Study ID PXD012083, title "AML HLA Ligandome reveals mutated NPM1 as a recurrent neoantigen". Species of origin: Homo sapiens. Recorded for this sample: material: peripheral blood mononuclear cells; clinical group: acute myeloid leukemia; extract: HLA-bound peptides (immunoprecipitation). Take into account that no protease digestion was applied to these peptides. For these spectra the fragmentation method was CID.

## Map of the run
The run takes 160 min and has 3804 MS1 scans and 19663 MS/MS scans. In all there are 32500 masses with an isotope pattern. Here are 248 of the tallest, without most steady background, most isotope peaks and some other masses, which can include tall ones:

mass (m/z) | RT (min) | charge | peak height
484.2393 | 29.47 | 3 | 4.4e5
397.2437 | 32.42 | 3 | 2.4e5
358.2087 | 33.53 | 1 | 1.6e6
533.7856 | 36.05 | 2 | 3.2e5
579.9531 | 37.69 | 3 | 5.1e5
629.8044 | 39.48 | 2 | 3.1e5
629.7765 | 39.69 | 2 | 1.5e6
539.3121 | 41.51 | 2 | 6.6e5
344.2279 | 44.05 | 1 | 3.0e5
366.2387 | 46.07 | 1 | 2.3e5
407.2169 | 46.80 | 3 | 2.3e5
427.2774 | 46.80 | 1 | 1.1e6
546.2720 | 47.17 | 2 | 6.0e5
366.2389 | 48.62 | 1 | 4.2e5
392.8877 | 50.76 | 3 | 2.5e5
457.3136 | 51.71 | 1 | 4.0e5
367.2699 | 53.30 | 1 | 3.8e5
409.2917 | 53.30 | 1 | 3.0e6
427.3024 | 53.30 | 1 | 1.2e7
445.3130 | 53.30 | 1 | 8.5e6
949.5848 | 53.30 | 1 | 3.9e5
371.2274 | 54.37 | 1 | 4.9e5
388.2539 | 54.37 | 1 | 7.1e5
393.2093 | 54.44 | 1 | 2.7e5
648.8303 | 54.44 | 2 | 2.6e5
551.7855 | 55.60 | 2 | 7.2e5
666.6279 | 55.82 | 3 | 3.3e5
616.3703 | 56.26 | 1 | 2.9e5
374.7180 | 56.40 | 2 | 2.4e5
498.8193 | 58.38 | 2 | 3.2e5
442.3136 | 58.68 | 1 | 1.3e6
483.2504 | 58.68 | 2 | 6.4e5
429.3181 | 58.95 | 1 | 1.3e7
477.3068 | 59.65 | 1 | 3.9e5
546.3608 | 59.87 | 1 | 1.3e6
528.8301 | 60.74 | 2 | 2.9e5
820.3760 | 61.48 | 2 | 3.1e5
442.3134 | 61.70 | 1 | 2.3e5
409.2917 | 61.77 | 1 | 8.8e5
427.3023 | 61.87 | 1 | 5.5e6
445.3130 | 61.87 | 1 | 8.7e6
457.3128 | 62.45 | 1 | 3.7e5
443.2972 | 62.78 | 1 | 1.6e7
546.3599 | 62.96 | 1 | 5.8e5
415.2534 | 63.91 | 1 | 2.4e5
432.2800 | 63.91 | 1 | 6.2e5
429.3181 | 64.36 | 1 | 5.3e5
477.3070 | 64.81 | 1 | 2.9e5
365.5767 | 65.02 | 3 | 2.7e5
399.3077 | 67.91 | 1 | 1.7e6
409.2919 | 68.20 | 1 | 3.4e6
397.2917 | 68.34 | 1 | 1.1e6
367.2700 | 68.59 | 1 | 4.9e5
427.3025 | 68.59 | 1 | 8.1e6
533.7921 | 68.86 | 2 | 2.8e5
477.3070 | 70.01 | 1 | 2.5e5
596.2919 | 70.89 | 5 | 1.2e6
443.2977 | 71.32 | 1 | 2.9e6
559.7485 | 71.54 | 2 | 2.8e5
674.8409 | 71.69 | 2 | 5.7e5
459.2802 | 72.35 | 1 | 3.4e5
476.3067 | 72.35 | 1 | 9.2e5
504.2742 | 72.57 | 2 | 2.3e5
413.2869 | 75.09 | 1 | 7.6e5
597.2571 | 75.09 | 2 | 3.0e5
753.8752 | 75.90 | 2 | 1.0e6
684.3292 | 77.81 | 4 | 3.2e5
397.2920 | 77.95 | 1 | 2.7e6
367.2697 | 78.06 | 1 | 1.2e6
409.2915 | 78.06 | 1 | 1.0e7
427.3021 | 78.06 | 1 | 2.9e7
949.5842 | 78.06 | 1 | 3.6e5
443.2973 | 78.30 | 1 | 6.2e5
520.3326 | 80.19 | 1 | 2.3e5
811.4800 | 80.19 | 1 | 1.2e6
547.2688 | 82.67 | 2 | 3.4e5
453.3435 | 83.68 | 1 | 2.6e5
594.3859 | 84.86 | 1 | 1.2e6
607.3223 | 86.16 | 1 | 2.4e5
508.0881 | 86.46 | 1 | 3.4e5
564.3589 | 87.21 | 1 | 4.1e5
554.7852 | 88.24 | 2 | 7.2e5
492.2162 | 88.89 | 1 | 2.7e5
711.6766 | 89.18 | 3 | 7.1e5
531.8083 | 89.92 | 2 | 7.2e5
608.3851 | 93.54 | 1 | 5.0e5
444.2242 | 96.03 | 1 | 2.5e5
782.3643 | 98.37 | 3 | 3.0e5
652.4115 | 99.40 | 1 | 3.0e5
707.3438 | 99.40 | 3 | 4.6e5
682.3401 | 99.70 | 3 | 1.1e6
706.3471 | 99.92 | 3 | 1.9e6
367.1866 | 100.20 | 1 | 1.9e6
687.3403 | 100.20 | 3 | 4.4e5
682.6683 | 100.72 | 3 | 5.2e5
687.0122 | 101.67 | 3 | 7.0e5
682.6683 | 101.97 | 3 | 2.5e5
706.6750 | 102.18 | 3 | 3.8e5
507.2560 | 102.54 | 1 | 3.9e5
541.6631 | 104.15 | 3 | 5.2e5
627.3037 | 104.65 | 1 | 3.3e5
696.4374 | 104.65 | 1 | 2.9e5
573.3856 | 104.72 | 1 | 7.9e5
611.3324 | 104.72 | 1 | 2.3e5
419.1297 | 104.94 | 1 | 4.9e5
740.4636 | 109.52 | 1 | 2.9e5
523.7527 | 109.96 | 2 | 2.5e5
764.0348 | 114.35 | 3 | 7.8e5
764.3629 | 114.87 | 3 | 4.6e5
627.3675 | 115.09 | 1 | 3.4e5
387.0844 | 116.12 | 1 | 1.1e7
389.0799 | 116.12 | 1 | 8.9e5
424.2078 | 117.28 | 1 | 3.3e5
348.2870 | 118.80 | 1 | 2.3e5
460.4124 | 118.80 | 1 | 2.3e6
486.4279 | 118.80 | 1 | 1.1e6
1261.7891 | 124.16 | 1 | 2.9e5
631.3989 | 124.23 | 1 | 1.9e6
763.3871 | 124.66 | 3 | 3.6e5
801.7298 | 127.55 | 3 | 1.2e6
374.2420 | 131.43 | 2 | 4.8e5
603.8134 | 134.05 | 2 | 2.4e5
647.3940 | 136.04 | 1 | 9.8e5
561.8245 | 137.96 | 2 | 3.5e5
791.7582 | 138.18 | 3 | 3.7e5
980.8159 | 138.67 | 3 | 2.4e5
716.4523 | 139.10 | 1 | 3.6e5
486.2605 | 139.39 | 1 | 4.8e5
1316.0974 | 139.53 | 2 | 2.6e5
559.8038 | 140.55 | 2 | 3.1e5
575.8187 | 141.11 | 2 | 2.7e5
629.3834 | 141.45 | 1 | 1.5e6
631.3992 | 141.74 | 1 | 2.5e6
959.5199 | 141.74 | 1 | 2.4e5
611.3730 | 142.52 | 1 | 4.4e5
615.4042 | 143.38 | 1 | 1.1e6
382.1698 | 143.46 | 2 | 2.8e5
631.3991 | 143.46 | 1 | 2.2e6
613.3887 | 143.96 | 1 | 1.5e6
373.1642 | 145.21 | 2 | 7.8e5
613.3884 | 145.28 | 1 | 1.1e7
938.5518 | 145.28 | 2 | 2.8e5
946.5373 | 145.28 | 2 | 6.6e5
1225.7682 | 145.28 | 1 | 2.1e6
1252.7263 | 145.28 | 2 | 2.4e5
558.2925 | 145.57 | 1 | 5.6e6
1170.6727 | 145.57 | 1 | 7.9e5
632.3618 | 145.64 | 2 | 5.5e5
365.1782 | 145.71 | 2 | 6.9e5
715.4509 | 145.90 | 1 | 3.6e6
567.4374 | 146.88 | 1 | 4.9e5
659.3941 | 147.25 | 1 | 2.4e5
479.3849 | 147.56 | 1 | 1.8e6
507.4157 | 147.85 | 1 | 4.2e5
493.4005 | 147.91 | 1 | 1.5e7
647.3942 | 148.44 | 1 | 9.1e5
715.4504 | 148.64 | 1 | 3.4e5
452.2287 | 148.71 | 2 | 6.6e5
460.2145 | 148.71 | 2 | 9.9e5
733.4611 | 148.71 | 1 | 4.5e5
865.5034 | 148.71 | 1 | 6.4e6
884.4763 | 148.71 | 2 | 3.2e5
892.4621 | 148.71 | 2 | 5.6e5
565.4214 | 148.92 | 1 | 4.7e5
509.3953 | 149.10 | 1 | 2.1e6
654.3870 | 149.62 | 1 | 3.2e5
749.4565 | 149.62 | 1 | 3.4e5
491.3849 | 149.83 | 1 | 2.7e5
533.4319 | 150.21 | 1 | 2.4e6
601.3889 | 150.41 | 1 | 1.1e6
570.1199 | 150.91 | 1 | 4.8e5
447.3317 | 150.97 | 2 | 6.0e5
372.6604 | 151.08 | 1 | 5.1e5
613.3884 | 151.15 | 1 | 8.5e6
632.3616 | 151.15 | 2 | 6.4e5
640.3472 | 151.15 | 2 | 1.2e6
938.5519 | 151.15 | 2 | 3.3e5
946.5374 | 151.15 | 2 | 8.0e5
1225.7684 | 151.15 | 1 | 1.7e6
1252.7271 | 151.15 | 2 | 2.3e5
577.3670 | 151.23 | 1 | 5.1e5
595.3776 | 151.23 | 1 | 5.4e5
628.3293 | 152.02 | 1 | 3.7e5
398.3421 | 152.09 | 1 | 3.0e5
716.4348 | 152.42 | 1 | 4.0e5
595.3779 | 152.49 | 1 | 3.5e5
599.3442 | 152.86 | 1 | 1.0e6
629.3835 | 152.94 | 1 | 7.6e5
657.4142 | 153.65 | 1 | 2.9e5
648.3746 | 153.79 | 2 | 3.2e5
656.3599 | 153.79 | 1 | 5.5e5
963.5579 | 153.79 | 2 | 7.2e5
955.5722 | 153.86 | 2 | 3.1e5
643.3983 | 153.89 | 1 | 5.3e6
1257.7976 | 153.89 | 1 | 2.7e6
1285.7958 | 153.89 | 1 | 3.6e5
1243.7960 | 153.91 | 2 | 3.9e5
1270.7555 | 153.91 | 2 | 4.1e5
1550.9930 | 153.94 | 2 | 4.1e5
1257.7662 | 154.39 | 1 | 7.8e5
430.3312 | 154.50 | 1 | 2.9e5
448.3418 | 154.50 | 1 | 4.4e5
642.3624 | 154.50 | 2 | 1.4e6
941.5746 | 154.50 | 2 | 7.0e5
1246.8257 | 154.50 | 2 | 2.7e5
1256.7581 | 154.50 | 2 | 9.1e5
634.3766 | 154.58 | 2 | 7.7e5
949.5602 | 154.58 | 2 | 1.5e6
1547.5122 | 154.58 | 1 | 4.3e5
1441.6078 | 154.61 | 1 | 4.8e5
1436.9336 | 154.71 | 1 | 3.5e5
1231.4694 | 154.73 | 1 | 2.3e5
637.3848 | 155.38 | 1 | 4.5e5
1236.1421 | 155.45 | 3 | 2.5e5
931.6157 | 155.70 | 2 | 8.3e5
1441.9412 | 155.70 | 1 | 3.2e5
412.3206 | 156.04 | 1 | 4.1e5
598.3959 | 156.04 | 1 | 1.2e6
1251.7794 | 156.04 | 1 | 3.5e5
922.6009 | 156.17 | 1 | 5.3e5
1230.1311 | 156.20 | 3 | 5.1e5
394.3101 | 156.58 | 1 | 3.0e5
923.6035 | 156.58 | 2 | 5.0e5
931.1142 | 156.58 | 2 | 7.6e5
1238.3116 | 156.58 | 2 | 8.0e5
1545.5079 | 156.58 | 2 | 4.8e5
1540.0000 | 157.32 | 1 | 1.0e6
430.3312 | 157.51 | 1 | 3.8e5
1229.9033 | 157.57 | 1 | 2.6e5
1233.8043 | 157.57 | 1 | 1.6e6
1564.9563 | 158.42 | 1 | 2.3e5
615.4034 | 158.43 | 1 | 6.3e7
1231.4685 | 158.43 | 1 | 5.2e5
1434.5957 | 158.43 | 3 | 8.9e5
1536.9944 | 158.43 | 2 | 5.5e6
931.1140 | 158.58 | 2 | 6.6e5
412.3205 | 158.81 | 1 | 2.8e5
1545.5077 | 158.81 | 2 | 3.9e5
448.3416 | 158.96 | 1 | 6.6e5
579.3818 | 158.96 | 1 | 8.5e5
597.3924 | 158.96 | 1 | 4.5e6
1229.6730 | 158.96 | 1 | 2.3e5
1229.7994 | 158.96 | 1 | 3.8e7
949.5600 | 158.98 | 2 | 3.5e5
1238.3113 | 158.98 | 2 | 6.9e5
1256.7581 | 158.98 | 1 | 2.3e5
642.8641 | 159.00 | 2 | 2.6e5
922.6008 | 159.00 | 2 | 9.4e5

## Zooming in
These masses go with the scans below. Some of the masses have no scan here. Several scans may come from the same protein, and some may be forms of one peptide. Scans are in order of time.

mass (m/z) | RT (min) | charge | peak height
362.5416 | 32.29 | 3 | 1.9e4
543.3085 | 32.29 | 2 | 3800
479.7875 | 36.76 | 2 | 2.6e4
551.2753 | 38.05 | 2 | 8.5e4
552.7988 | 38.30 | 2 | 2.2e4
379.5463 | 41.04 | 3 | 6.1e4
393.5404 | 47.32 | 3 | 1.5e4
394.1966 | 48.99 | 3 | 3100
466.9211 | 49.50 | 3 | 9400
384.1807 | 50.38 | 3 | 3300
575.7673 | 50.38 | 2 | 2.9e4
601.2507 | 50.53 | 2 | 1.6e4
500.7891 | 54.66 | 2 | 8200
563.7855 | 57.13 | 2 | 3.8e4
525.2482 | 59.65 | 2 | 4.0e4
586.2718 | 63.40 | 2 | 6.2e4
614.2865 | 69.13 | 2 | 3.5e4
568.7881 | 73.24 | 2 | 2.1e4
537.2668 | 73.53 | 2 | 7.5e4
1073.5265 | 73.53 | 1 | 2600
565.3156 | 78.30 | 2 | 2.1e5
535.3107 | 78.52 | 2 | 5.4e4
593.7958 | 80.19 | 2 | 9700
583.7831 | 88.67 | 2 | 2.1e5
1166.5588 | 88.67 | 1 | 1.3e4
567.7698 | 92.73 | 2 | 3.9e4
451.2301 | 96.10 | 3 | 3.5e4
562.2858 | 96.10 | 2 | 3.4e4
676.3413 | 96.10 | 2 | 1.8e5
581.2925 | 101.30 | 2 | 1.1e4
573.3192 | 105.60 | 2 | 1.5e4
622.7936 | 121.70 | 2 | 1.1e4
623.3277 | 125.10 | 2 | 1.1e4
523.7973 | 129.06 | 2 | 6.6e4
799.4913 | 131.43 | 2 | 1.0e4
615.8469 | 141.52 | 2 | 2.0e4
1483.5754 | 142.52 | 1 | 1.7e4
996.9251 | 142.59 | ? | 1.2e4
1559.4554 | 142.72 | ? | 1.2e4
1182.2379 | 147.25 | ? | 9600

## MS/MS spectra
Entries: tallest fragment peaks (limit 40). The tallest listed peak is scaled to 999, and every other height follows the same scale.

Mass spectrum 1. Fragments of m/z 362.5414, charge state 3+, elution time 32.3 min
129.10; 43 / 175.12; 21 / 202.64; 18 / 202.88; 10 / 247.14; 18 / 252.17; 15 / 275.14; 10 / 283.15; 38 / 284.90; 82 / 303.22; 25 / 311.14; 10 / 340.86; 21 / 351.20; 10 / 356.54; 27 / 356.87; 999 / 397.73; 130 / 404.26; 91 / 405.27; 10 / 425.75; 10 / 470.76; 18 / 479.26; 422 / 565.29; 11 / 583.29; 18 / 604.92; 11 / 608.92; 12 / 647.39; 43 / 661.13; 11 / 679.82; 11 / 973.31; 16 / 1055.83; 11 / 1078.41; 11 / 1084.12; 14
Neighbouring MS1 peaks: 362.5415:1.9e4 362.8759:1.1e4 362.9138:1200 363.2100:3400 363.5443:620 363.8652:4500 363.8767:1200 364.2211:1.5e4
Proposed peptide: KYFSGVTKR 99%
Peak assignments:
m/z 175.12: y1
m/z 303.22: y2
m/z 404.26: y3
m/z 202.64: y3^2+
m/z 252.17: y4^2+
m/z 647.39: y6
m/z 397.73: y7^2+
m/z 479.26: y8^2+
m/z 583.29: b5
m/z 275.14: b2-NH3
m/z 283.15: b5-H2O^2+
m/z 356.54: p-H2O^3+
m/z 356.87: p-NH3^3+
m/z 311.14: internal YF

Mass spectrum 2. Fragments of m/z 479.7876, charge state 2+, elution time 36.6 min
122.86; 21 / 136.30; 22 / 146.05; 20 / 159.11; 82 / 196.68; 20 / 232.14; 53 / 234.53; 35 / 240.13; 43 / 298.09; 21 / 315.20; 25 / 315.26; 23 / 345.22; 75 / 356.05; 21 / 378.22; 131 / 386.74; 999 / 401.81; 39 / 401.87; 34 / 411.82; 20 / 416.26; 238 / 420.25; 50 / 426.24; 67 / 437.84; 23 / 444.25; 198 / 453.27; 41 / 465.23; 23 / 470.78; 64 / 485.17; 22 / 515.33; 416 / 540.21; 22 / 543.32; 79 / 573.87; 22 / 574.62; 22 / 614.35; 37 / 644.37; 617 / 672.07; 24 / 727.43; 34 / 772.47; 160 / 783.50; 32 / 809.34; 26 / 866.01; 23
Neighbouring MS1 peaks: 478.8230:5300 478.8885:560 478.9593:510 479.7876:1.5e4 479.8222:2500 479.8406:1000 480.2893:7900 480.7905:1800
Proposed peptide: SVKEVALGR 99%
Peak assignments:
m/z 232.14: y2
m/z 345.22: y3
m/z 416.26: y4
m/z 515.33: y5
m/z 644.37: y6
m/z 772.47: y7
m/z 386.74: y7^2+
m/z 315.20: b3
m/z 444.25: b4
m/z 543.32: b5
m/z 614.35: b6
m/z 727.43: b7
m/z 378.22: y7-NH3^2+
m/z 426.24: b4-H2O
m/z 159.11: a2
m/z 470.78: p-H2O^2+

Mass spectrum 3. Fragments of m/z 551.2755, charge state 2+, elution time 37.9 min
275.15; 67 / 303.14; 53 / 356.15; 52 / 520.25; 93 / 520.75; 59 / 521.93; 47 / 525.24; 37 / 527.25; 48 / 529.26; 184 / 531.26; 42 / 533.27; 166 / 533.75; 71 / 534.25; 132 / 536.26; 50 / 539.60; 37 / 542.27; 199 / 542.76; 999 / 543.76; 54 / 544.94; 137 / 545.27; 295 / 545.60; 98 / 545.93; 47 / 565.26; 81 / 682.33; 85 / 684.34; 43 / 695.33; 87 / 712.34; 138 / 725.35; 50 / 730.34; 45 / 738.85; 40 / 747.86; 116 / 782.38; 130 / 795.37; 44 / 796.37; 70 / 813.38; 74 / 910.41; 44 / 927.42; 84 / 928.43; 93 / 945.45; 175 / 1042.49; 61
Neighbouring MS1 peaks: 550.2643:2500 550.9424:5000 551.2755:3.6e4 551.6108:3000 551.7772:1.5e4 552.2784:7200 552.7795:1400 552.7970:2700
Proposed peptide: RYSSAFTNR 99%
Peak assignments:
m/z 695.33: y6
m/z 782.38: y7
m/z 945.45: y8
m/z 565.26: b5
m/z 712.34: b6
m/z 813.38: b7
m/z 927.42: b8
m/z 520.25: y4-NH3
m/z 928.43: y8-NH3
m/z 303.14: b2-NH3
m/z 795.37: b7-H2O
m/z 796.37: b7-NH3
m/z 910.41: b8-NH3
m/z 684.34: a6
m/z 542.27: p-H2O^2+
m/z 542.76: p-NH3^2+

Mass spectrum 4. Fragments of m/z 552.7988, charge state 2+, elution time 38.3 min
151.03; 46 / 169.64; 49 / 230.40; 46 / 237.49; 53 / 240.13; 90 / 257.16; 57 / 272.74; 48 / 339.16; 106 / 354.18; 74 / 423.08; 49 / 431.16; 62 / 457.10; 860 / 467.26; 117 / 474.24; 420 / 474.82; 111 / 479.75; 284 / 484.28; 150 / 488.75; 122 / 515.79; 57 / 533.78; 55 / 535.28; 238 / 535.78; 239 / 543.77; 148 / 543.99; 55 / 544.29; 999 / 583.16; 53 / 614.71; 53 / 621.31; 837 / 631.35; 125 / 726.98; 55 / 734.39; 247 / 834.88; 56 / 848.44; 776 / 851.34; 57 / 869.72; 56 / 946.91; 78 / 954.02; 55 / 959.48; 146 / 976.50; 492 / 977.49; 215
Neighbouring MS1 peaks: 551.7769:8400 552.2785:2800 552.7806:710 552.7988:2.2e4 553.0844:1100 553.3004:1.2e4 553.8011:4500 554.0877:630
Proposed peptide: KQNLFGQNR 99%
Peak assignments:
m/z 474.24: y4
m/z 621.31: y5
m/z 734.39: y6
m/z 848.44: y7
m/z 976.50: y8
m/z 488.75: y8^2+
m/z 257.16: b2
m/z 484.28: b4
m/z 631.35: b5
m/z 959.48: y8-NH3
m/z 240.13: b2-NH3
m/z 354.18: b3-NH3
m/z 467.26: b4-NH3
m/z 544.29: p-NH3^2+

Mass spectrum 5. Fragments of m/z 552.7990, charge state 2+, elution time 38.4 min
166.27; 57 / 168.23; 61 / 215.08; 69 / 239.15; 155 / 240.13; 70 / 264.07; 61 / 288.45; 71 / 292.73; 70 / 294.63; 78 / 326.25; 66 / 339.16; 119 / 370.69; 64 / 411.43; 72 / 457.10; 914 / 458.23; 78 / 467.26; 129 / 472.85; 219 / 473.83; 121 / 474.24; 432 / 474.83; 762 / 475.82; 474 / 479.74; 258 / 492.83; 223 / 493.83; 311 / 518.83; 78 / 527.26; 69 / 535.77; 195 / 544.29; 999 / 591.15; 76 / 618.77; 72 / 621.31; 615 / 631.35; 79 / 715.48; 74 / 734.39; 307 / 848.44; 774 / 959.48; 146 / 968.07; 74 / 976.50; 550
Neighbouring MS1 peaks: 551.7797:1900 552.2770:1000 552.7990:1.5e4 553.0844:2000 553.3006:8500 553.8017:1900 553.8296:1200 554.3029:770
The same precursor as scan 4 and at about the same time. Shared peaks include that scan's b5, y4, y5, y6, y7 and y8.
Proposed peptide: KQNLFGQNR 99%
Peak assignments:
m/z 474.24: y4
m/z 621.31: y5
m/z 734.39: y6
m/z 848.44: y7
m/z 976.50: y8
m/z 631.35: b5
m/z 959.48: y8-NH3
m/z 239.15: b2-H2O
m/z 240.13: b2-NH3
m/z 467.26: b4-NH3
m/z 544.29: p-NH3^2+

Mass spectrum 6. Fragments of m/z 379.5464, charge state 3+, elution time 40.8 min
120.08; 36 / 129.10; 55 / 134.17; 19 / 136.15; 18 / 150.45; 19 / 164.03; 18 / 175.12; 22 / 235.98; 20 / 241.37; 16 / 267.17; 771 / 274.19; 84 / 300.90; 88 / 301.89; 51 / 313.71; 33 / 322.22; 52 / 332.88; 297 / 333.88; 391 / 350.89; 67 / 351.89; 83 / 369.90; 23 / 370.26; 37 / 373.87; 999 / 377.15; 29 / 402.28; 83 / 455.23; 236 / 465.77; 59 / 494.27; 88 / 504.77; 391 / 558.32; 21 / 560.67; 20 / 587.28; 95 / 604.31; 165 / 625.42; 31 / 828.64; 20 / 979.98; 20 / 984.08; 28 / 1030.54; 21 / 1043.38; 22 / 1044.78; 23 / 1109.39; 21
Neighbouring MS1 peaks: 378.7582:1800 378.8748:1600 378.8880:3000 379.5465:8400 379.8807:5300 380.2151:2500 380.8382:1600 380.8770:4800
Proposed peptide: KVFNDMKVR 99%
Peak assignments:
m/z 175.12: y1
m/z 274.19: y2
m/z 402.28: y3
m/z 267.17: y4^2+
m/z 455.23: y7^2+
m/z 504.77: y8^2+
m/z 604.31: b5
m/z 587.28: b5-NH3
m/z 373.87: p-NH3^3+
m/z 377.15: internal FND
m/z 120.08: immonium F

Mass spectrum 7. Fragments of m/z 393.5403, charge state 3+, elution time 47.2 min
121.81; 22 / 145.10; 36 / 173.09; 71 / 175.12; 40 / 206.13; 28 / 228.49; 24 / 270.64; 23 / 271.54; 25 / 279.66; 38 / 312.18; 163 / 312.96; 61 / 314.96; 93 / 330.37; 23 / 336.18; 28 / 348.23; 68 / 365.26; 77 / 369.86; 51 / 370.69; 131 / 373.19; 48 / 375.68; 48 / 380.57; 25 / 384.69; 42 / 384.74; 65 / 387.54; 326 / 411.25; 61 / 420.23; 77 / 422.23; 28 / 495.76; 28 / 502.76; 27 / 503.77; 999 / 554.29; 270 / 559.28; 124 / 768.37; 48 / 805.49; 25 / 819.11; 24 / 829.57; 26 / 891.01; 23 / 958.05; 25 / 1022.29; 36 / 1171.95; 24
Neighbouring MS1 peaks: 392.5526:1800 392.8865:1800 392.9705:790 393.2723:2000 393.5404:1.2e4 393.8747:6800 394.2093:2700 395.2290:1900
Proposed peptide: ATYREFVHR 99%
Peak assignments:
m/z 175.12: y1
m/z 312.18: y2
m/z 411.25: y3
m/z 206.13: y3^2+
m/z 279.66: y4^2+
m/z 422.23: y6^2+
m/z 503.77: y7^2+
m/z 336.18: y7^3+
m/z 554.29: y8^2+
m/z 369.86: y8^3+
m/z 173.09: b2
m/z 768.37: b6
m/z 384.69: b6^2+
m/z 502.76: b8^2+
m/z 375.68: b6-H2O^2+
m/z 145.10: a2
m/z 387.54: p-H2O^3+

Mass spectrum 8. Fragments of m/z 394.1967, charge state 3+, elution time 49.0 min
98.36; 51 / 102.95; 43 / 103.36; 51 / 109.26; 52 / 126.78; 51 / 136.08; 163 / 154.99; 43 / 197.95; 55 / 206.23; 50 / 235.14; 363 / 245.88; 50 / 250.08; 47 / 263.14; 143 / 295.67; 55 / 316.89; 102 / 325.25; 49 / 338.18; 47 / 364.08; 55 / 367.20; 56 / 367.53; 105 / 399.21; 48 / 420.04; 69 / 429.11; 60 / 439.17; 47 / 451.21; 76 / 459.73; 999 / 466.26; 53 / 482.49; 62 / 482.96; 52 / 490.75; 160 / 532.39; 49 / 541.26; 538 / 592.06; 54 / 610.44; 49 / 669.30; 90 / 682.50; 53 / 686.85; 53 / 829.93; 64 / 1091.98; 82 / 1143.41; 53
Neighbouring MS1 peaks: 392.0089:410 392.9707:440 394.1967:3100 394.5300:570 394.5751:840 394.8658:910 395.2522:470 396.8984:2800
Proposed peptide: VYNEYISHR 98%
Peak assignments:
m/z 399.21: y3
m/z 338.18: y5^2+
m/z 459.73: y7^2+
m/z 541.26: y8^2+
m/z 263.14: b2
m/z 669.30: b5
m/z 451.21: y7-NH3^2+
m/z 235.14: a2
m/z 136.08: immonium Y

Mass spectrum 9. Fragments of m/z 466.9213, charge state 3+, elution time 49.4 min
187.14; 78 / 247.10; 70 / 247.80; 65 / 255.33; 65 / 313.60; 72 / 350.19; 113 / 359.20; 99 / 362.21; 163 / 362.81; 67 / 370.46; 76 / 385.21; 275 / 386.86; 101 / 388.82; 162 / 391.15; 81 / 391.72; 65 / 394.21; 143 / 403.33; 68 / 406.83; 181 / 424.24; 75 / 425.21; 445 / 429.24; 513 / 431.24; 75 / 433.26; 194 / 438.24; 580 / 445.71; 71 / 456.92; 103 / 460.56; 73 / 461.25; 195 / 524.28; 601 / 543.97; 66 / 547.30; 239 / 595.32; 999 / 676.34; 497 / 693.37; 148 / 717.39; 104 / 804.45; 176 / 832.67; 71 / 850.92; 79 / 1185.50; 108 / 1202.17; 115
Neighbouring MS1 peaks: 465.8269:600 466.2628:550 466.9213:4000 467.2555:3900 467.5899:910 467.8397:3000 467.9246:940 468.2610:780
Proposed peptide: RYLNEKAVSYR 99%
Peak assignments:
m/z 425.21: y3
m/z 524.28: y4
m/z 595.32: y5
m/z 362.21: y6^2+
m/z 433.26: b3
m/z 547.30: b4
m/z 676.34: b5
m/z 804.45: b6
m/z 438.24: b7^2+
m/z 394.21: b6-NH3^2+
m/z 429.24: b7-H2O^2+
m/z 461.25: p-NH3^3+

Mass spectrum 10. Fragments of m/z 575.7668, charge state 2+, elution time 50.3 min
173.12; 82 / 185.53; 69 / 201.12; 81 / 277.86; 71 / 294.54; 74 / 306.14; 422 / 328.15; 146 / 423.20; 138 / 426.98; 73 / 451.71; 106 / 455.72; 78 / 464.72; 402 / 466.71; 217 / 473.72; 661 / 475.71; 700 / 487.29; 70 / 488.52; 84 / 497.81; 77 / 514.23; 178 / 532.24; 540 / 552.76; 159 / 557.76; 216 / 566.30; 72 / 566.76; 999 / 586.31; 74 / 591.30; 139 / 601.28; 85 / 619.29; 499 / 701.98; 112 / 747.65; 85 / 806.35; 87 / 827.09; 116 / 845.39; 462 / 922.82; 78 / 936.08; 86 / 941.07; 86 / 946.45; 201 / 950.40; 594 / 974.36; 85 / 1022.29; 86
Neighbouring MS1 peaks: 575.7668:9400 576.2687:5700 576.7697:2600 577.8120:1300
Proposed peptide: SISGHHPETW 99%
Peak assignments:
m/z 306.14: y2
m/z 532.24: y4
m/z 806.35: y6
m/z 950.40: y8
m/z 475.71: y8^2+
m/z 201.12: b2
m/z 619.29: b6
m/z 845.39: b8
m/z 423.20: b8^2+
m/z 946.45: b9
m/z 473.72: b9^2+
m/z 514.23: y4-H2O
m/z 466.71: y8-H2O^2+
m/z 601.28: b6-H2O
m/z 464.72: b9-H2O^2+
m/z 591.30: a6
m/z 566.76: p-H2O^2+
m/z 328.15: internal PET

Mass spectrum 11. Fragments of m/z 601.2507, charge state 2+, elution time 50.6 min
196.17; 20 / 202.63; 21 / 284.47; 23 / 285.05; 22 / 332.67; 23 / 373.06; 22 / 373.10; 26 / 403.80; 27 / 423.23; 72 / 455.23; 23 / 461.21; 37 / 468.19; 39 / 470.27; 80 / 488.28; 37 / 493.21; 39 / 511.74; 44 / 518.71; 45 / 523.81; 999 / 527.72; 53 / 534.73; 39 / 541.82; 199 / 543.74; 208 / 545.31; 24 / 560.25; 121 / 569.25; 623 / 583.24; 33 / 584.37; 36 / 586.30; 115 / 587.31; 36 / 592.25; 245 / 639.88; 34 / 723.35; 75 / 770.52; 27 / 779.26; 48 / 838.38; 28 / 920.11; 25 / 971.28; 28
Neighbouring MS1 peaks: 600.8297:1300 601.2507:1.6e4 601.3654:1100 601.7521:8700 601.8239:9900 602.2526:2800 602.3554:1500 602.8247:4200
Proposed peptide: DTM[+15.9949]DHYRTF 99%
Peak assignments:
m/z 423.23: y3
m/z 586.30: y4
m/z 723.35: y5
m/z 838.38: y6
m/z 493.21: y7^2+
m/z 543.74: y8^2+
m/z 779.26: b6
m/z 468.19: b7^2+
m/z 518.71: b8^2+
m/z 461.21: y7-CH4SO^2+
m/z 511.74: y8-CH4SO^2+
m/z 534.73: y8-H2O^2+
m/z 569.25: p-CH4SO^2+
m/z 592.25: p-H2O^2+

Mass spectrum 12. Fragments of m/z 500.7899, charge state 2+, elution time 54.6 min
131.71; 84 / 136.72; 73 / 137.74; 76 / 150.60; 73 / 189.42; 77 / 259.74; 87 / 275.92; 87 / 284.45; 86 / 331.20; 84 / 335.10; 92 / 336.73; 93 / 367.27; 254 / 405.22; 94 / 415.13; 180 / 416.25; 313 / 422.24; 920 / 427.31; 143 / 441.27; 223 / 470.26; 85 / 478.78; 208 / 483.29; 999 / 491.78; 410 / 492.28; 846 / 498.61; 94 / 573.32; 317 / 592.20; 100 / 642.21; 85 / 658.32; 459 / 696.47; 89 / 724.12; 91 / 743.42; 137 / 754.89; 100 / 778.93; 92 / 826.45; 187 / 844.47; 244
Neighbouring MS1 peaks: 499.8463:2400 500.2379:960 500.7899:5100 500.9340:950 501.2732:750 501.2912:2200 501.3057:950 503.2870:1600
Proposed peptide: RTMALPVGR 99%
Peak assignments:
m/z 331.20: y3
m/z 743.42: y7
m/z 844.47: y8
m/z 573.32: b5
m/z 826.45: b8
m/z 405.22: b8-NH3^2+
m/z 491.78: p-H2O^2+
m/z 492.28: p-NH3^2+

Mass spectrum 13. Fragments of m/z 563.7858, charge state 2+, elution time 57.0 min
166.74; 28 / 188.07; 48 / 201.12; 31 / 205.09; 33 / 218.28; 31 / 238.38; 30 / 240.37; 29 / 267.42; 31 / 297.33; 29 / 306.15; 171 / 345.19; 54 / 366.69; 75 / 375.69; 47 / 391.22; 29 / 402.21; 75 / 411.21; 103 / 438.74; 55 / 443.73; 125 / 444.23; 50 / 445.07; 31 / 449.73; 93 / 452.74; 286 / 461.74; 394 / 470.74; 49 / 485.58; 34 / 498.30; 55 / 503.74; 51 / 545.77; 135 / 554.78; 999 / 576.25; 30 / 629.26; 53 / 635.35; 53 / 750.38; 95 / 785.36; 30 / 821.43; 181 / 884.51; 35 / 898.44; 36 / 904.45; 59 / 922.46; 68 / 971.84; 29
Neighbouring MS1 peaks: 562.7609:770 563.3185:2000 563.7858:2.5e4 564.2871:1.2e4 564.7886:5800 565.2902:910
Proposed peptide: EVIRHDATW 99%
Peak assignments:
m/z 205.09: y1
m/z 306.15: y2
m/z 629.26: y5
m/z 785.36: y6
m/z 898.44: y7
m/z 449.73: y7^2+
m/z 498.30: b4
m/z 635.35: b5
m/z 750.38: b6
m/z 375.69: b6^2+
m/z 821.43: b7
m/z 411.21: b7^2+
m/z 922.46: b8
m/z 461.74: b8^2+
m/z 366.69: b6-H2O^2+
m/z 402.21: b7-H2O^2+
m/z 904.45: b8-H2O
m/z 452.74: b8-H2O^2+
m/z 201.12: a2
m/z 554.78: p-H2O^2+

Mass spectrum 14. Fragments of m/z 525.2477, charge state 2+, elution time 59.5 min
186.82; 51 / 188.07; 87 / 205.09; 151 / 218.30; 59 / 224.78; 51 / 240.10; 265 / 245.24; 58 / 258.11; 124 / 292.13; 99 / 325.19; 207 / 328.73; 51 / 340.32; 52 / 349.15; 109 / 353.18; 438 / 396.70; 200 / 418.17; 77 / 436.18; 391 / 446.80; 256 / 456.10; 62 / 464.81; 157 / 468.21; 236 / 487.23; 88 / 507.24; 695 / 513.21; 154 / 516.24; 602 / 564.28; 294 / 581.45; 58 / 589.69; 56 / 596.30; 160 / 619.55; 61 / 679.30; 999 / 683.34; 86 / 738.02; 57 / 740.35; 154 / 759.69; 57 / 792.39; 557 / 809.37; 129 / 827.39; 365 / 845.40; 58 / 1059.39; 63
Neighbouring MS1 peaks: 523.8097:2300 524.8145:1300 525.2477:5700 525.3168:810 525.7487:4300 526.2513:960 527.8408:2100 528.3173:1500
Proposed peptide: EQIDKSGSW 99%
Peak assignments:
m/z 205.09: y1
m/z 292.13: y2
m/z 349.15: y3
m/z 436.18: y4
m/z 564.28: y5
m/z 679.30: y6
m/z 792.39: y7
m/z 396.70: y7^2+
m/z 258.11: b2
m/z 845.40: b8
m/z 418.17: y4-H2O
m/z 240.10: b2-H2O
m/z 353.18: b3-H2O
m/z 468.21: b4-H2O
m/z 596.30: b5-H2O
m/z 683.34: b6-H2O
m/z 740.35: b7-H2O
m/z 827.39: b8-H2O
m/z 516.24: p-H2O^2+

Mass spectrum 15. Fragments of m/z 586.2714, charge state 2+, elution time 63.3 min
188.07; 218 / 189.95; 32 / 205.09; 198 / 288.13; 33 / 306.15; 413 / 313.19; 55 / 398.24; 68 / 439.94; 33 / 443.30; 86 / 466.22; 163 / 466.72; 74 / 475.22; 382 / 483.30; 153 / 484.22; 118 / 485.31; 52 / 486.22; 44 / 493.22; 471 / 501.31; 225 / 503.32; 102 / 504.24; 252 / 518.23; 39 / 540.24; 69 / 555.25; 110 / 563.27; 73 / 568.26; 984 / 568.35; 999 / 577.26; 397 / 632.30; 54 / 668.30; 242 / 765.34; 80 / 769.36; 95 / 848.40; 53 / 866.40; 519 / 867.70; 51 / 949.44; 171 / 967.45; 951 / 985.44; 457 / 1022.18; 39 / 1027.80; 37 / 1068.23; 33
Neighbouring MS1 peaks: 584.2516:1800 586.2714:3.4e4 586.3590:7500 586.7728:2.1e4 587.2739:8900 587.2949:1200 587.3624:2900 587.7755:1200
Proposed peptide: SVSEHQPTTW 99%
Peak assignments:
m/z 205.09: y1
m/z 306.15: y2
m/z 504.24: y4
m/z 632.30: y5
m/z 769.36: y6
m/z 985.44: y8
m/z 493.22: y8^2+
m/z 540.24: b5
m/z 668.30: b6
m/z 765.34: b7
m/z 866.40: b8
m/z 967.45: b9
m/z 484.22: b9^2+
m/z 288.13: y2-H2O
m/z 848.40: b8-H2O
m/z 949.44: b9-H2O
m/z 475.22: b9-H2O^2+
m/z 577.26: p-H2O^2+

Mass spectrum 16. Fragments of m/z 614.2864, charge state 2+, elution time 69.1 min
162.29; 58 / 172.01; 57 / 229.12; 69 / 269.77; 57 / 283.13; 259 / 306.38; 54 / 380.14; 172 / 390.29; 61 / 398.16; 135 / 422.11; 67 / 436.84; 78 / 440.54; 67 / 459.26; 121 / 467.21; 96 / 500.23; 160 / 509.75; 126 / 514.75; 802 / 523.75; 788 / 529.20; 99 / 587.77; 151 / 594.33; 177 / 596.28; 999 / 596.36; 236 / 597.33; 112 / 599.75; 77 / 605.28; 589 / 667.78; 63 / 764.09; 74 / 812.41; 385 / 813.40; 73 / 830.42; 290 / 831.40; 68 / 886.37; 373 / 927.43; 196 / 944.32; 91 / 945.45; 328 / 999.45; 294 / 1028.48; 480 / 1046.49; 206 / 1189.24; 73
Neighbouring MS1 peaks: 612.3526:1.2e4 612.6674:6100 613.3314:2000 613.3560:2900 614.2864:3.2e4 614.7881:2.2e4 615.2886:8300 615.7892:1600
Proposed peptide: EVINRSMDTY 99%
Peak assignments:
m/z 283.13: y2
m/z 398.16: y3
m/z 529.20: y4
m/z 886.37: y7
m/z 999.45: y8
m/z 500.23: y8^2+
m/z 229.12: b2
m/z 830.42: b7
m/z 945.45: b8
m/z 1046.49: b9
m/z 523.75: b9^2+
m/z 380.14: y3-H2O
m/z 594.33: b5-H2O
m/z 812.41: b7-H2O
m/z 813.40: b7-NH3
m/z 927.43: b8-H2O
m/z 1028.48: b9-H2O
m/z 514.75: b9-H2O^2+
m/z 605.28: p-H2O^2+

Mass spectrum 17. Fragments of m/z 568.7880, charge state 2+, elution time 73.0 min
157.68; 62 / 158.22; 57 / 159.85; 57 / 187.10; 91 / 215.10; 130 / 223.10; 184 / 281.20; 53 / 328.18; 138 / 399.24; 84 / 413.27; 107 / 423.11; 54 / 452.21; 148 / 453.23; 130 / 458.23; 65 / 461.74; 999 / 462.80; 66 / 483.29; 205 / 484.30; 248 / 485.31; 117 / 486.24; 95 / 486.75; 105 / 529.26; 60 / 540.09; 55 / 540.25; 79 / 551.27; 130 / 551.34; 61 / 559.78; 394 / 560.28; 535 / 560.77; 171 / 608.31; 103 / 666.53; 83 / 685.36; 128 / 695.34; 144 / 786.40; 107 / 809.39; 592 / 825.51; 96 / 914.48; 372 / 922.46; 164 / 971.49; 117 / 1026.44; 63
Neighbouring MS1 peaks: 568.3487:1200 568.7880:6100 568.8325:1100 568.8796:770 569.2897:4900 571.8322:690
Proposed peptide: DVINSRTQGF 99%
Peak assignments:
m/z 223.10: y2
m/z 452.21: y4
m/z 608.31: y5
m/z 695.34: y6
m/z 809.39: y7
m/z 922.46: y8
m/z 461.74: y8^2+
m/z 215.10: b2
m/z 328.18: b3
m/z 529.26: b5
m/z 685.36: b6
m/z 786.40: b7
m/z 914.48: b8
m/z 971.49: b9
m/z 486.24: b9^2+
m/z 453.23: y8-NH3^2+
m/z 187.10: a2
m/z 559.78: p-H2O^2+
m/z 560.28: p-NH3^2+
m/z 486.75: b9^2+ isotope

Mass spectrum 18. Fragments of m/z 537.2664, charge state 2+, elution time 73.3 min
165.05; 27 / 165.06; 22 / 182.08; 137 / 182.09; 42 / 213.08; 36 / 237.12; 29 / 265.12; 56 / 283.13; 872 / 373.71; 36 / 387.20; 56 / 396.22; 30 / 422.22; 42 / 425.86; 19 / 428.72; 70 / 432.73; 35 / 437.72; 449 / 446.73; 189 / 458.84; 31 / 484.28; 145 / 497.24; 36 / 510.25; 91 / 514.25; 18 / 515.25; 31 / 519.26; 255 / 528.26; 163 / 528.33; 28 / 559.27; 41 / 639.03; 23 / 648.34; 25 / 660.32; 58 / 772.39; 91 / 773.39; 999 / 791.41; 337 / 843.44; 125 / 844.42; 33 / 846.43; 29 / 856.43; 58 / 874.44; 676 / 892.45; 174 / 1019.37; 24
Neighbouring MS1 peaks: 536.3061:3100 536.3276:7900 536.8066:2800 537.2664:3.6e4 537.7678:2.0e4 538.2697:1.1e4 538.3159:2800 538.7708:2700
Proposed peptide: ETAGRYITY 99%
Peak assignments:
m/z 283.13: y2
m/z 396.22: y3
m/z 559.27: y4
m/z 772.39: y6
m/z 843.44: y7
m/z 422.22: y7^2+
m/z 515.25: b5
m/z 791.41: b7
m/z 892.45: b8
m/z 446.73: b8^2+
m/z 265.12: y2-H2O
m/z 213.08: b2-H2O
m/z 497.24: b5-H2O
m/z 660.32: b6-H2O
m/z 773.39: b7-H2O
m/z 387.20: b7-H2O^2+
m/z 874.44: b8-H2O
m/z 437.72: b8-H2O^2+
m/z 528.26: p-H2O^2+

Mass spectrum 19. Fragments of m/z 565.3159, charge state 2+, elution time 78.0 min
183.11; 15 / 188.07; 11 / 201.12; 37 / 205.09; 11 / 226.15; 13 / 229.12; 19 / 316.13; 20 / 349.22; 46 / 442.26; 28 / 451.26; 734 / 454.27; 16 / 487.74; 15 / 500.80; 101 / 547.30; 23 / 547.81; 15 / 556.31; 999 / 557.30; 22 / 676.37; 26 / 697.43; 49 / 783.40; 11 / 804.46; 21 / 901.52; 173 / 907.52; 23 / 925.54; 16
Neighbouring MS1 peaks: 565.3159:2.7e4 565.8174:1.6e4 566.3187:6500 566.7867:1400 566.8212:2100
Proposed peptide: EVPKKLTEW 99%
Peak assignments:
m/z 676.37: y5
m/z 804.46: y6
m/z 901.52: y7
m/z 451.26: y7^2+
m/z 500.80: y8^2+
m/z 229.12: b2
m/z 454.27: b4
m/z 925.54: b8
m/z 316.13: y2-H2O
m/z 442.26: y7-H2O^2+
m/z 907.52: b8-H2O
m/z 556.31: p-H2O^2+
m/z 697.43: internal PKKLTE

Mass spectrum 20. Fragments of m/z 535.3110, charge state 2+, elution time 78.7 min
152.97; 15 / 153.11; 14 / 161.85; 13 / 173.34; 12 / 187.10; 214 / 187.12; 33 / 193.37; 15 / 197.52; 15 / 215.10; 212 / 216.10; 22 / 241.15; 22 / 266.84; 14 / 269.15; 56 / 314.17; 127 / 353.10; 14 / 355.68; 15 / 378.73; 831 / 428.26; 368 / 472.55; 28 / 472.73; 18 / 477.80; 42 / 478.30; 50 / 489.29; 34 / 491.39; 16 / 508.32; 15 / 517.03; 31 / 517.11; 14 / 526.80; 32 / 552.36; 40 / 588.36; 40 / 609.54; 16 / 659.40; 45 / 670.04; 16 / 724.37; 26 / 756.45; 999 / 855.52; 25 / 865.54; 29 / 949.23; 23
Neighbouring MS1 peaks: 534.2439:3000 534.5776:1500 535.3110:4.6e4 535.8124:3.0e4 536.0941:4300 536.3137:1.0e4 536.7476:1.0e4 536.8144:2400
Proposed peptide: DVVPAVRKW 99%
Peak assignments:
m/z 489.29: y3
m/z 588.36: y4
m/z 659.40: y5
m/z 756.45: y6
m/z 378.73: y6^2+
m/z 855.52: y7
m/z 428.26: y7^2+
m/z 477.80: y8^2+
m/z 215.10: b2
m/z 314.17: b3
m/z 526.80: p-NH3^2+
m/z 552.36: internal PAVRK
m/z 216.10: b2 isotope
m/z 478.30: y8^2+ isotope

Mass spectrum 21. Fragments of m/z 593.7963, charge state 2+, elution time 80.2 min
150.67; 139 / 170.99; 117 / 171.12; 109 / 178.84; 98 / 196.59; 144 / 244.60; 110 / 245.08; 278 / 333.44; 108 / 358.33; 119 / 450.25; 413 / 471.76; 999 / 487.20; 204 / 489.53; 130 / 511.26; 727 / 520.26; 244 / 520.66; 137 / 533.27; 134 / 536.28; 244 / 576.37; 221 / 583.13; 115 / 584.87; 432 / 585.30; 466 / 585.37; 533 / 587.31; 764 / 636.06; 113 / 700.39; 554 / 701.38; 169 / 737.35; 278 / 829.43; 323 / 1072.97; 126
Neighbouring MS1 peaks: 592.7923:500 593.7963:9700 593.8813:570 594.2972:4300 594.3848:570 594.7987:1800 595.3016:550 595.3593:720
Proposed peptide: DELELHQRF 99%
Peak assignments:
m/z 450.25: y3
m/z 587.31: y4
m/z 700.39: y5
m/z 829.43: y6
m/z 471.76: y7^2+
m/z 536.28: y8^2+
m/z 245.08: b2
m/z 487.20: b4
m/z 737.35: b6
m/z 511.26: b8^2+

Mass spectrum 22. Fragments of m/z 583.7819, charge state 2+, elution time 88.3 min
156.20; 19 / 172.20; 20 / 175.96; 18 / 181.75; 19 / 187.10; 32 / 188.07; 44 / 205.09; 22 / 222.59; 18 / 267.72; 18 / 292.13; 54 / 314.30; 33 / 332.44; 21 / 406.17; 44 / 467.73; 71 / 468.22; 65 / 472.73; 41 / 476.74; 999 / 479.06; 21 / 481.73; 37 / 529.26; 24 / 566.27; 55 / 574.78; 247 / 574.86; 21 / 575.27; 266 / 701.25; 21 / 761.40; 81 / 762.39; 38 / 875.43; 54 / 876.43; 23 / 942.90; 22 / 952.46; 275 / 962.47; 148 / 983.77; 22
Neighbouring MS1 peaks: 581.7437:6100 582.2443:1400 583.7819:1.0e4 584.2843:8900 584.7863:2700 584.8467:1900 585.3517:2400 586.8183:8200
Proposed peptide: DVPAHLQNSW 90%
Peak assignments:
m/z 205.09: y1
m/z 292.13: y2
m/z 406.17: y3
m/z 952.46: y8
m/z 476.74: y8^2+
m/z 761.40: b7
m/z 875.43: b8
m/z 962.47: b9
m/z 481.73: b9^2+
m/z 467.73: y8-H2O^2+
m/z 468.22: y8-NH3^2+
m/z 472.73: b9-H2O^2+
m/z 574.78: p-H2O^2+
m/z 575.27: p-NH3^2+

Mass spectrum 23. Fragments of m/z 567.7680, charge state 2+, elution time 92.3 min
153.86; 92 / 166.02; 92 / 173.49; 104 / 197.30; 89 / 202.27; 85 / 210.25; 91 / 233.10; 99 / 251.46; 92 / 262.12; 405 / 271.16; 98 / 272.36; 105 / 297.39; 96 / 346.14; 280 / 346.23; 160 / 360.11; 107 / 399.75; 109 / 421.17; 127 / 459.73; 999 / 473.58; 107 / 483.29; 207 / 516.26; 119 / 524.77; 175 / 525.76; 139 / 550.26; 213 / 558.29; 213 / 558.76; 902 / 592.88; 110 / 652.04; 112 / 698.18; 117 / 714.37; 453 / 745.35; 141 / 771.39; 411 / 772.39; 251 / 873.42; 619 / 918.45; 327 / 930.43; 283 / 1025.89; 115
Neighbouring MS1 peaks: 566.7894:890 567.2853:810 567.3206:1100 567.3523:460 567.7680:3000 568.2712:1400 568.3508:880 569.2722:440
Proposed peptide: DTFGPRAQGW 99%
Peak assignments:
m/z 262.12: y2
m/z 714.37: y6
m/z 771.39: y7
m/z 918.45: y8
m/z 459.73: y8^2+
m/z 421.17: b4
m/z 745.35: b7
m/z 873.42: b8
m/z 930.43: b9
m/z 346.14: b3-H2O
m/z 558.76: p-H2O^2+

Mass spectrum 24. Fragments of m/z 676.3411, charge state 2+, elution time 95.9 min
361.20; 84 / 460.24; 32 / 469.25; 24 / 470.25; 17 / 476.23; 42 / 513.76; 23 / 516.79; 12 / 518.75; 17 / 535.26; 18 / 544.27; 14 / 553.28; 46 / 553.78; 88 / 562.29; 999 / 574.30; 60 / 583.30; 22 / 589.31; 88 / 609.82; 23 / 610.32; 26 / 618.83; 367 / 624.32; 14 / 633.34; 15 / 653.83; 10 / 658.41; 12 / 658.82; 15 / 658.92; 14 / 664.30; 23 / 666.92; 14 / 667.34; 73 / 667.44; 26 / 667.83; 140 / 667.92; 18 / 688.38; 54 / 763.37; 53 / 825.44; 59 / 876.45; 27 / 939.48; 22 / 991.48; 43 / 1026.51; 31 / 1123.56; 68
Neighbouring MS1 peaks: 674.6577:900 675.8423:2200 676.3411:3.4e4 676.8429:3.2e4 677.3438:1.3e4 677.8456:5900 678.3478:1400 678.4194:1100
Proposed peptide: DLPSNHVIDRW 99%
Peak assignments:
m/z 361.20: y2
m/z 476.23: y3
m/z 589.31: y4
m/z 688.38: y5
m/z 825.44: y6
m/z 939.48: y7
m/z 470.25: y7^2+
m/z 1026.51: y8
m/z 513.76: y8^2+
m/z 1123.56: y9
m/z 562.29: y9^2+
m/z 618.83: y10^2+
m/z 664.30: b6
m/z 763.37: b7
m/z 991.48: b9
m/z 574.30: b10^2+
m/z 553.28: y9-H2O^2+
m/z 553.78: y9-NH3^2+
m/z 609.82: y10-H2O^2+
m/z 610.32: y10-NH3^2+
m/z 667.34: p-H2O^2+
m/z 667.83: p-NH3^2+
m/z 535.26: internal PSNHV

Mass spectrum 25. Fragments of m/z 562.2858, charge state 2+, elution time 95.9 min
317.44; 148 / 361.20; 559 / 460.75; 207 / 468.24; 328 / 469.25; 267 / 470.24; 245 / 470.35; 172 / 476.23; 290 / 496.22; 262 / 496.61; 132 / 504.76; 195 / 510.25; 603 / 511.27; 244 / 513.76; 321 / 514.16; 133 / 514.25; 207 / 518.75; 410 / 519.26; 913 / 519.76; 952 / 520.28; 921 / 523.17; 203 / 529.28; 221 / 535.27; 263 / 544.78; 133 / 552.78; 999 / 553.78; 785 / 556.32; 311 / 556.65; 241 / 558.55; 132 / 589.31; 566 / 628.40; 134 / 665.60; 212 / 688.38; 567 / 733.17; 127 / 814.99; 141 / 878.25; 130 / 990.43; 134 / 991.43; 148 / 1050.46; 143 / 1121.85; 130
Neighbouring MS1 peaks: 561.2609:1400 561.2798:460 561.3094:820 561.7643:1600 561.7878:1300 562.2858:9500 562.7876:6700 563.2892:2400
Against scan 24, the neutral mass is about 228.11 Da lighter. Recurring here: that scan's y2, y3, y4, y5, y7^2+ and y8^2+. Moved by the same mass: scan 24's b7 to 535.27 (b5 here).
Proposed peptide: PSNHVIDRW 99%
Peak assignments:
m/z 361.20: y2
m/z 476.23: y3
m/z 589.31: y4
m/z 688.38: y5
m/z 470.24: y7^2+
m/z 513.76: y8^2+
m/z 535.27: b5
m/z 504.76: y8-H2O^2+

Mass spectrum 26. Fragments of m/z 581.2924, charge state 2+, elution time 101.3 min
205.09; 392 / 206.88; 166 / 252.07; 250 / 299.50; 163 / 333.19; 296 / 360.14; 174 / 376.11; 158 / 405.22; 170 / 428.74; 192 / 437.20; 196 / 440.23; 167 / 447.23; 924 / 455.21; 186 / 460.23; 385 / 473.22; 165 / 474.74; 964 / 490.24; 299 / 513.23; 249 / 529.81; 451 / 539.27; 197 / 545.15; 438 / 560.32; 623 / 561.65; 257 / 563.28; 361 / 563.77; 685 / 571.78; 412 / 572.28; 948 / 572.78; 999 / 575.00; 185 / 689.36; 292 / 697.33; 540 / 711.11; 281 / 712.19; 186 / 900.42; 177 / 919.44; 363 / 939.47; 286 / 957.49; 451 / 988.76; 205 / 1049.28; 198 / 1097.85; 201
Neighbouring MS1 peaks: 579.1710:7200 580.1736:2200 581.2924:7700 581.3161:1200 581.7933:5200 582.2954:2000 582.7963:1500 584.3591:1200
Proposed peptide: ELTEEINKW 99%
Peak assignments:
m/z 205.09: y1
m/z 333.19: y2
m/z 447.23: y3
m/z 560.32: y4
m/z 689.36: y5
m/z 919.44: y7
m/z 460.23: y7^2+
m/z 473.22: b4
m/z 957.49: b8
m/z 455.21: b4-H2O
m/z 697.33: b6-H2O
m/z 939.47: b8-H2O
m/z 572.28: p-H2O^2+
m/z 360.14: internal TEE
m/z 572.78: p-H2O^2+ isotope

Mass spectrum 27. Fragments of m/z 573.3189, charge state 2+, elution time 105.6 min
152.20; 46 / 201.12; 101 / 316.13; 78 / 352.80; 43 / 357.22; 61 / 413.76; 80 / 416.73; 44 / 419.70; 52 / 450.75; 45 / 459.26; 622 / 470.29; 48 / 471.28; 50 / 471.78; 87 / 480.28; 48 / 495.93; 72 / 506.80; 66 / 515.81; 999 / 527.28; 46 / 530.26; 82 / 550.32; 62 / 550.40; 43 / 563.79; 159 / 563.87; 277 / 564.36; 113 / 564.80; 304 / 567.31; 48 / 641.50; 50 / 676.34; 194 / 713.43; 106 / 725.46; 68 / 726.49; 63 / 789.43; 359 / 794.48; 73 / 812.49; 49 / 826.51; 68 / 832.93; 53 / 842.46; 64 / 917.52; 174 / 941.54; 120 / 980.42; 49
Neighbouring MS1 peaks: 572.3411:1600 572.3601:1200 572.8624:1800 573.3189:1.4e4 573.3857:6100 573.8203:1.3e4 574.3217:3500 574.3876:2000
Proposed peptide: DIKLRVSEW 99%
Peak assignments:
m/z 676.34: y5
m/z 789.43: y6
m/z 917.52: y7
m/z 459.26: y7^2+
m/z 515.81: y8^2+
m/z 470.29: b4
m/z 725.46: b6
m/z 812.49: b7
m/z 941.54: b8
m/z 471.28: b8^2+
m/z 316.13: y2-H2O
m/z 450.75: y7-NH3^2+
m/z 506.80: y8-H2O^2+
m/z 794.48: b7-H2O
m/z 201.12: a2
m/z 564.80: p-NH3^2+

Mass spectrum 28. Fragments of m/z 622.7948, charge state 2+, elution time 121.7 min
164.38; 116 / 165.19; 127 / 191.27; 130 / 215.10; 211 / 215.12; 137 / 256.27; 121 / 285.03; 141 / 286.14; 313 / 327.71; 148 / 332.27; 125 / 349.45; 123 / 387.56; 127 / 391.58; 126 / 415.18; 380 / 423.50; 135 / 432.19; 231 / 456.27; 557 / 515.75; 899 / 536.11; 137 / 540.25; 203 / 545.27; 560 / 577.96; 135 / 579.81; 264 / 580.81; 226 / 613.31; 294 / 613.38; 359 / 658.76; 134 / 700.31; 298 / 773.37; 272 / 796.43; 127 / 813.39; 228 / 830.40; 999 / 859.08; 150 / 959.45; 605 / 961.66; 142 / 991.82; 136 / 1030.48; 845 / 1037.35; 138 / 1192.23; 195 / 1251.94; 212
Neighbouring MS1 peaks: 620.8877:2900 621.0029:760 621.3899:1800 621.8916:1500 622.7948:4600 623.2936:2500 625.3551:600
Proposed peptide: DVAEGDLIEHF 99%
Peak assignments:
m/z 432.19: y3
m/z 545.27: y4
m/z 773.37: y6
m/z 830.40: y7
m/z 959.45: y8
m/z 1030.48: y9
m/z 515.75: y9^2+
m/z 215.10: b2
m/z 286.14: b3
m/z 415.18: b4
m/z 700.31: b7
m/z 813.39: b8
m/z 540.25: b10^2+

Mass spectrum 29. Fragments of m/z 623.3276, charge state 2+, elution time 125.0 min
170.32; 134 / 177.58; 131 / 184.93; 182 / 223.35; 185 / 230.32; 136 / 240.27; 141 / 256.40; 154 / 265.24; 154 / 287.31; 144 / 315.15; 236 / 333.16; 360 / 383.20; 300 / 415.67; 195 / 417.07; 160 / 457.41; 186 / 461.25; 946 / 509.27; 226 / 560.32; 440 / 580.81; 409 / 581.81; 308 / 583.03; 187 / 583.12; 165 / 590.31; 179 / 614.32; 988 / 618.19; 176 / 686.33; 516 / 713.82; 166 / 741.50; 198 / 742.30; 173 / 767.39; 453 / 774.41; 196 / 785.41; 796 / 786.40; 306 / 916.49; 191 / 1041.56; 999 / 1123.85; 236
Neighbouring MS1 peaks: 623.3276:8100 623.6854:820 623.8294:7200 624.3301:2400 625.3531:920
Proposed peptide: DLTAADVVKQW 99%
Peak assignments:
m/z 333.16: y2
m/z 461.25: y3
m/z 560.32: y4
m/z 774.41: y6
m/z 916.49: y8
m/z 509.27: y9^2+
m/z 686.33: b7
m/z 785.41: b8
m/z 1041.56: b10
m/z 315.15: y2-H2O
m/z 383.20: b4-H2O
m/z 767.39: b8-H2O
m/z 614.32: p-H2O^2+

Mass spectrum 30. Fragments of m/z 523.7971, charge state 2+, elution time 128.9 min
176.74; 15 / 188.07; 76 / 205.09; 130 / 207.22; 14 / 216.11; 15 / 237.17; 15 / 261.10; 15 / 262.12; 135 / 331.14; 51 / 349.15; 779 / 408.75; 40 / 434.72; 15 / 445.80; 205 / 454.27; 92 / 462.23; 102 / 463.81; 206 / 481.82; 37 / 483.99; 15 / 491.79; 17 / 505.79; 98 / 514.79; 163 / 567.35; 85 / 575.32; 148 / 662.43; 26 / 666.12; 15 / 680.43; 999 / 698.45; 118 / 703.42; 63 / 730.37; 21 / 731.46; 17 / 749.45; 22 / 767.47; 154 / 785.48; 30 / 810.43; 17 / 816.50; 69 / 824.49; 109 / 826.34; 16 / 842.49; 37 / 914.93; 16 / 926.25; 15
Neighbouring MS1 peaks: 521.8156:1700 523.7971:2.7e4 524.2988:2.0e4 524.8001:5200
Proposed peptide: ETLKLISGW 99%
Peak assignments:
m/z 262.12: y2
m/z 349.15: y3
m/z 462.23: y4
m/z 575.32: y5
m/z 703.42: y6
m/z 816.50: y7
m/z 408.75: y7^2+
m/z 698.45: b6
m/z 785.48: b7
m/z 842.49: b8
m/z 331.14: y3-H2O
m/z 454.27: b4-H2O
m/z 567.35: b5-H2O
m/z 680.43: b6-H2O
m/z 767.47: b7-H2O
m/z 824.49: b8-H2O

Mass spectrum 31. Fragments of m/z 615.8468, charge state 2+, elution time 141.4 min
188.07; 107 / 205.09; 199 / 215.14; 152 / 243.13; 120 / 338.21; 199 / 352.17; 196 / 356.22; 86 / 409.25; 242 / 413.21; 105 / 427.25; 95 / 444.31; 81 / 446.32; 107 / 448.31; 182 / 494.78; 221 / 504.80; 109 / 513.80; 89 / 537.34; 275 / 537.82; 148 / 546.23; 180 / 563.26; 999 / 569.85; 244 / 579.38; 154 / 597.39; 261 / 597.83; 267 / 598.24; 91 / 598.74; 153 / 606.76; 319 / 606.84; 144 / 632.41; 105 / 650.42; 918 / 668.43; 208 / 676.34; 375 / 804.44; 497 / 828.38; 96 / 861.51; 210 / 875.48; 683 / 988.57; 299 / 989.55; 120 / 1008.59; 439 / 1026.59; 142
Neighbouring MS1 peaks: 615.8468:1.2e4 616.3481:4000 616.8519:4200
Proposed peptide: ELIAKIPNFW 99%
Peak assignments:
m/z 205.09: y1
m/z 352.17: y2
m/z 563.26: y4
m/z 676.34: y5
m/z 804.44: y6
m/z 875.48: y7
m/z 988.57: y8
m/z 494.78: y8^2+
m/z 243.13: b2
m/z 356.22: b3
m/z 427.25: b4
m/z 668.43: b6
m/z 1026.59: b9
m/z 513.80: b9^2+
m/z 546.23: y4-NH3
m/z 338.21: b3-H2O
m/z 409.25: b4-H2O
m/z 537.34: b5-H2O
m/z 650.42: b6-H2O
m/z 861.51: b8-H2O
m/z 1008.59: b9-H2O
m/z 504.80: b9-H2O^2+
m/z 215.14: a2
m/z 606.84: p-H2O^2+

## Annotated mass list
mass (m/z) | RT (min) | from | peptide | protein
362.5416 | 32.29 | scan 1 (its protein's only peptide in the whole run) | KYFSGVTKR | TRMT11 (rests on one peptide)
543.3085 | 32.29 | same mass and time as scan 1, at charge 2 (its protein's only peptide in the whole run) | KYFSGVTKR | TRMT11 (rests on one peptide)
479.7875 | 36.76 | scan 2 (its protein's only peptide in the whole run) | SVKEVALGR | AFTPH (rests on one peptide)
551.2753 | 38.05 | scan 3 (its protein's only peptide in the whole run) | RYSSAFTNR | MAGT1 (rests on one peptide)
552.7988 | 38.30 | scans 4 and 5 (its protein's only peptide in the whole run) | KQNLFGQNR | ATP8B4 (rests on one peptide)
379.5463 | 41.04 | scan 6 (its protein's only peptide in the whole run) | KVFNDMKVR | CFL1 (or a close relative) (rests on one peptide)
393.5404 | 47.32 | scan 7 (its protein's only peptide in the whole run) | ATYREFVHR | ORAI3 (rests on one peptide)
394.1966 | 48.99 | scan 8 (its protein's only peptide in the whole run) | VYNEYISHR | KIN (rests on one peptide)
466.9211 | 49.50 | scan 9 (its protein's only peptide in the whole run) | RYLNEKAVSYR | PICALM (rests on one peptide)
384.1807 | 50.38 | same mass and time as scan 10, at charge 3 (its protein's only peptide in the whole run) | SISGHHPETW | UBE2J1 (rests on one peptide)
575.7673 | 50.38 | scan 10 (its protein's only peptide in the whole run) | SISGHHPETW | UBE2J1 (rests on one peptide)
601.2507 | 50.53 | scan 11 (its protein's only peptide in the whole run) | DTM[+15.9949]DHYRTF | FIBP (rests on one peptide)
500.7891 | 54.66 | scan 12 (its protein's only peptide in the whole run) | RTMALPVGR | ANAPC1 (rests on one peptide)
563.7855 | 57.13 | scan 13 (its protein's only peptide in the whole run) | EVIRHDATW | DCAF15 (rests on one peptide)
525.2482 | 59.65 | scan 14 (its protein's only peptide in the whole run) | EQIDKSGSW | PTPN1 (rests on one peptide)
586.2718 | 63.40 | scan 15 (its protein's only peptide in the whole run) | SVSEHQPTTW | STT3B (or a close relative) (rests on one peptide)
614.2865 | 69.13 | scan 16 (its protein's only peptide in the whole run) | EVINRSMDTY | CAMLG (rests on one peptide)
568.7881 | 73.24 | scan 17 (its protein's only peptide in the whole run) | DVINSRTQGF | RUVBL2 (rests on one peptide)
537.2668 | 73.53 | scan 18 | ETAGRYITY | POLR2E
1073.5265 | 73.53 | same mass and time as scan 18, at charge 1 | ETAGRYITY | POLR2E
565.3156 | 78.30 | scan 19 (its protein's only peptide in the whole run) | EVPKKLTEW | GCN1 (rests on one peptide)
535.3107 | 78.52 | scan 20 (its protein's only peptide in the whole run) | DVVPAVRKW | ENOPH1 (rests on one peptide)
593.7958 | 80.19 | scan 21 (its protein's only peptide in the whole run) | DELELHQRF | ZMYND11 (rests on one peptide)
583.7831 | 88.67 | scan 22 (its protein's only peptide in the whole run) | DVPAHLQNSW | CCDC47 (rests on one peptide)
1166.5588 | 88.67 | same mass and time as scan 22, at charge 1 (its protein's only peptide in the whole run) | DVPAHLQNSW | CCDC47 (rests on one peptide)
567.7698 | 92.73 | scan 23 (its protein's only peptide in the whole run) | DTFGPRAQGW | AKAP8L (rests on one peptide)
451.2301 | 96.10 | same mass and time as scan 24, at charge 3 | DLPSNHVIDRW | PRMT5
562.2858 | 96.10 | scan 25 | PSNHVIDRW | PRMT5
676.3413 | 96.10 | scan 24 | DLPSNHVIDRW | PRMT5
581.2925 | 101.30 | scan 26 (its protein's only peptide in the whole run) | ELTEEINKW | HMMR (rests on one peptide)
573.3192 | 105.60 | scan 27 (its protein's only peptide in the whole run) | DIKLRVSEW | USP13 (rests on one peptide)
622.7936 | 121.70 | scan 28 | DVAEGDLIEHF | HNRNPA0
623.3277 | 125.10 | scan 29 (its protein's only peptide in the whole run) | DLTAADVVKQW | RALBP1 (rests on one peptide)
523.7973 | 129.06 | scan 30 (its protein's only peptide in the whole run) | ETLKLISGW | XPO1 (rests on one peptide)
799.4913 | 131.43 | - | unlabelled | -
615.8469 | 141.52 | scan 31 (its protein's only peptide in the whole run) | ELIAKIPNFW | SET (rests on one peptide)
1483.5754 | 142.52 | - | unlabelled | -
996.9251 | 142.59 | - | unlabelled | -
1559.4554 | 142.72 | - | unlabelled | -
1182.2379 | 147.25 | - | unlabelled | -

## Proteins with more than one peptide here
- Scans 24 and 25: 2 peptides of Protein arginine N-methyltransferase 5 (PRMT5, O14744). These scans cover residues 211-221 of its 637 residues.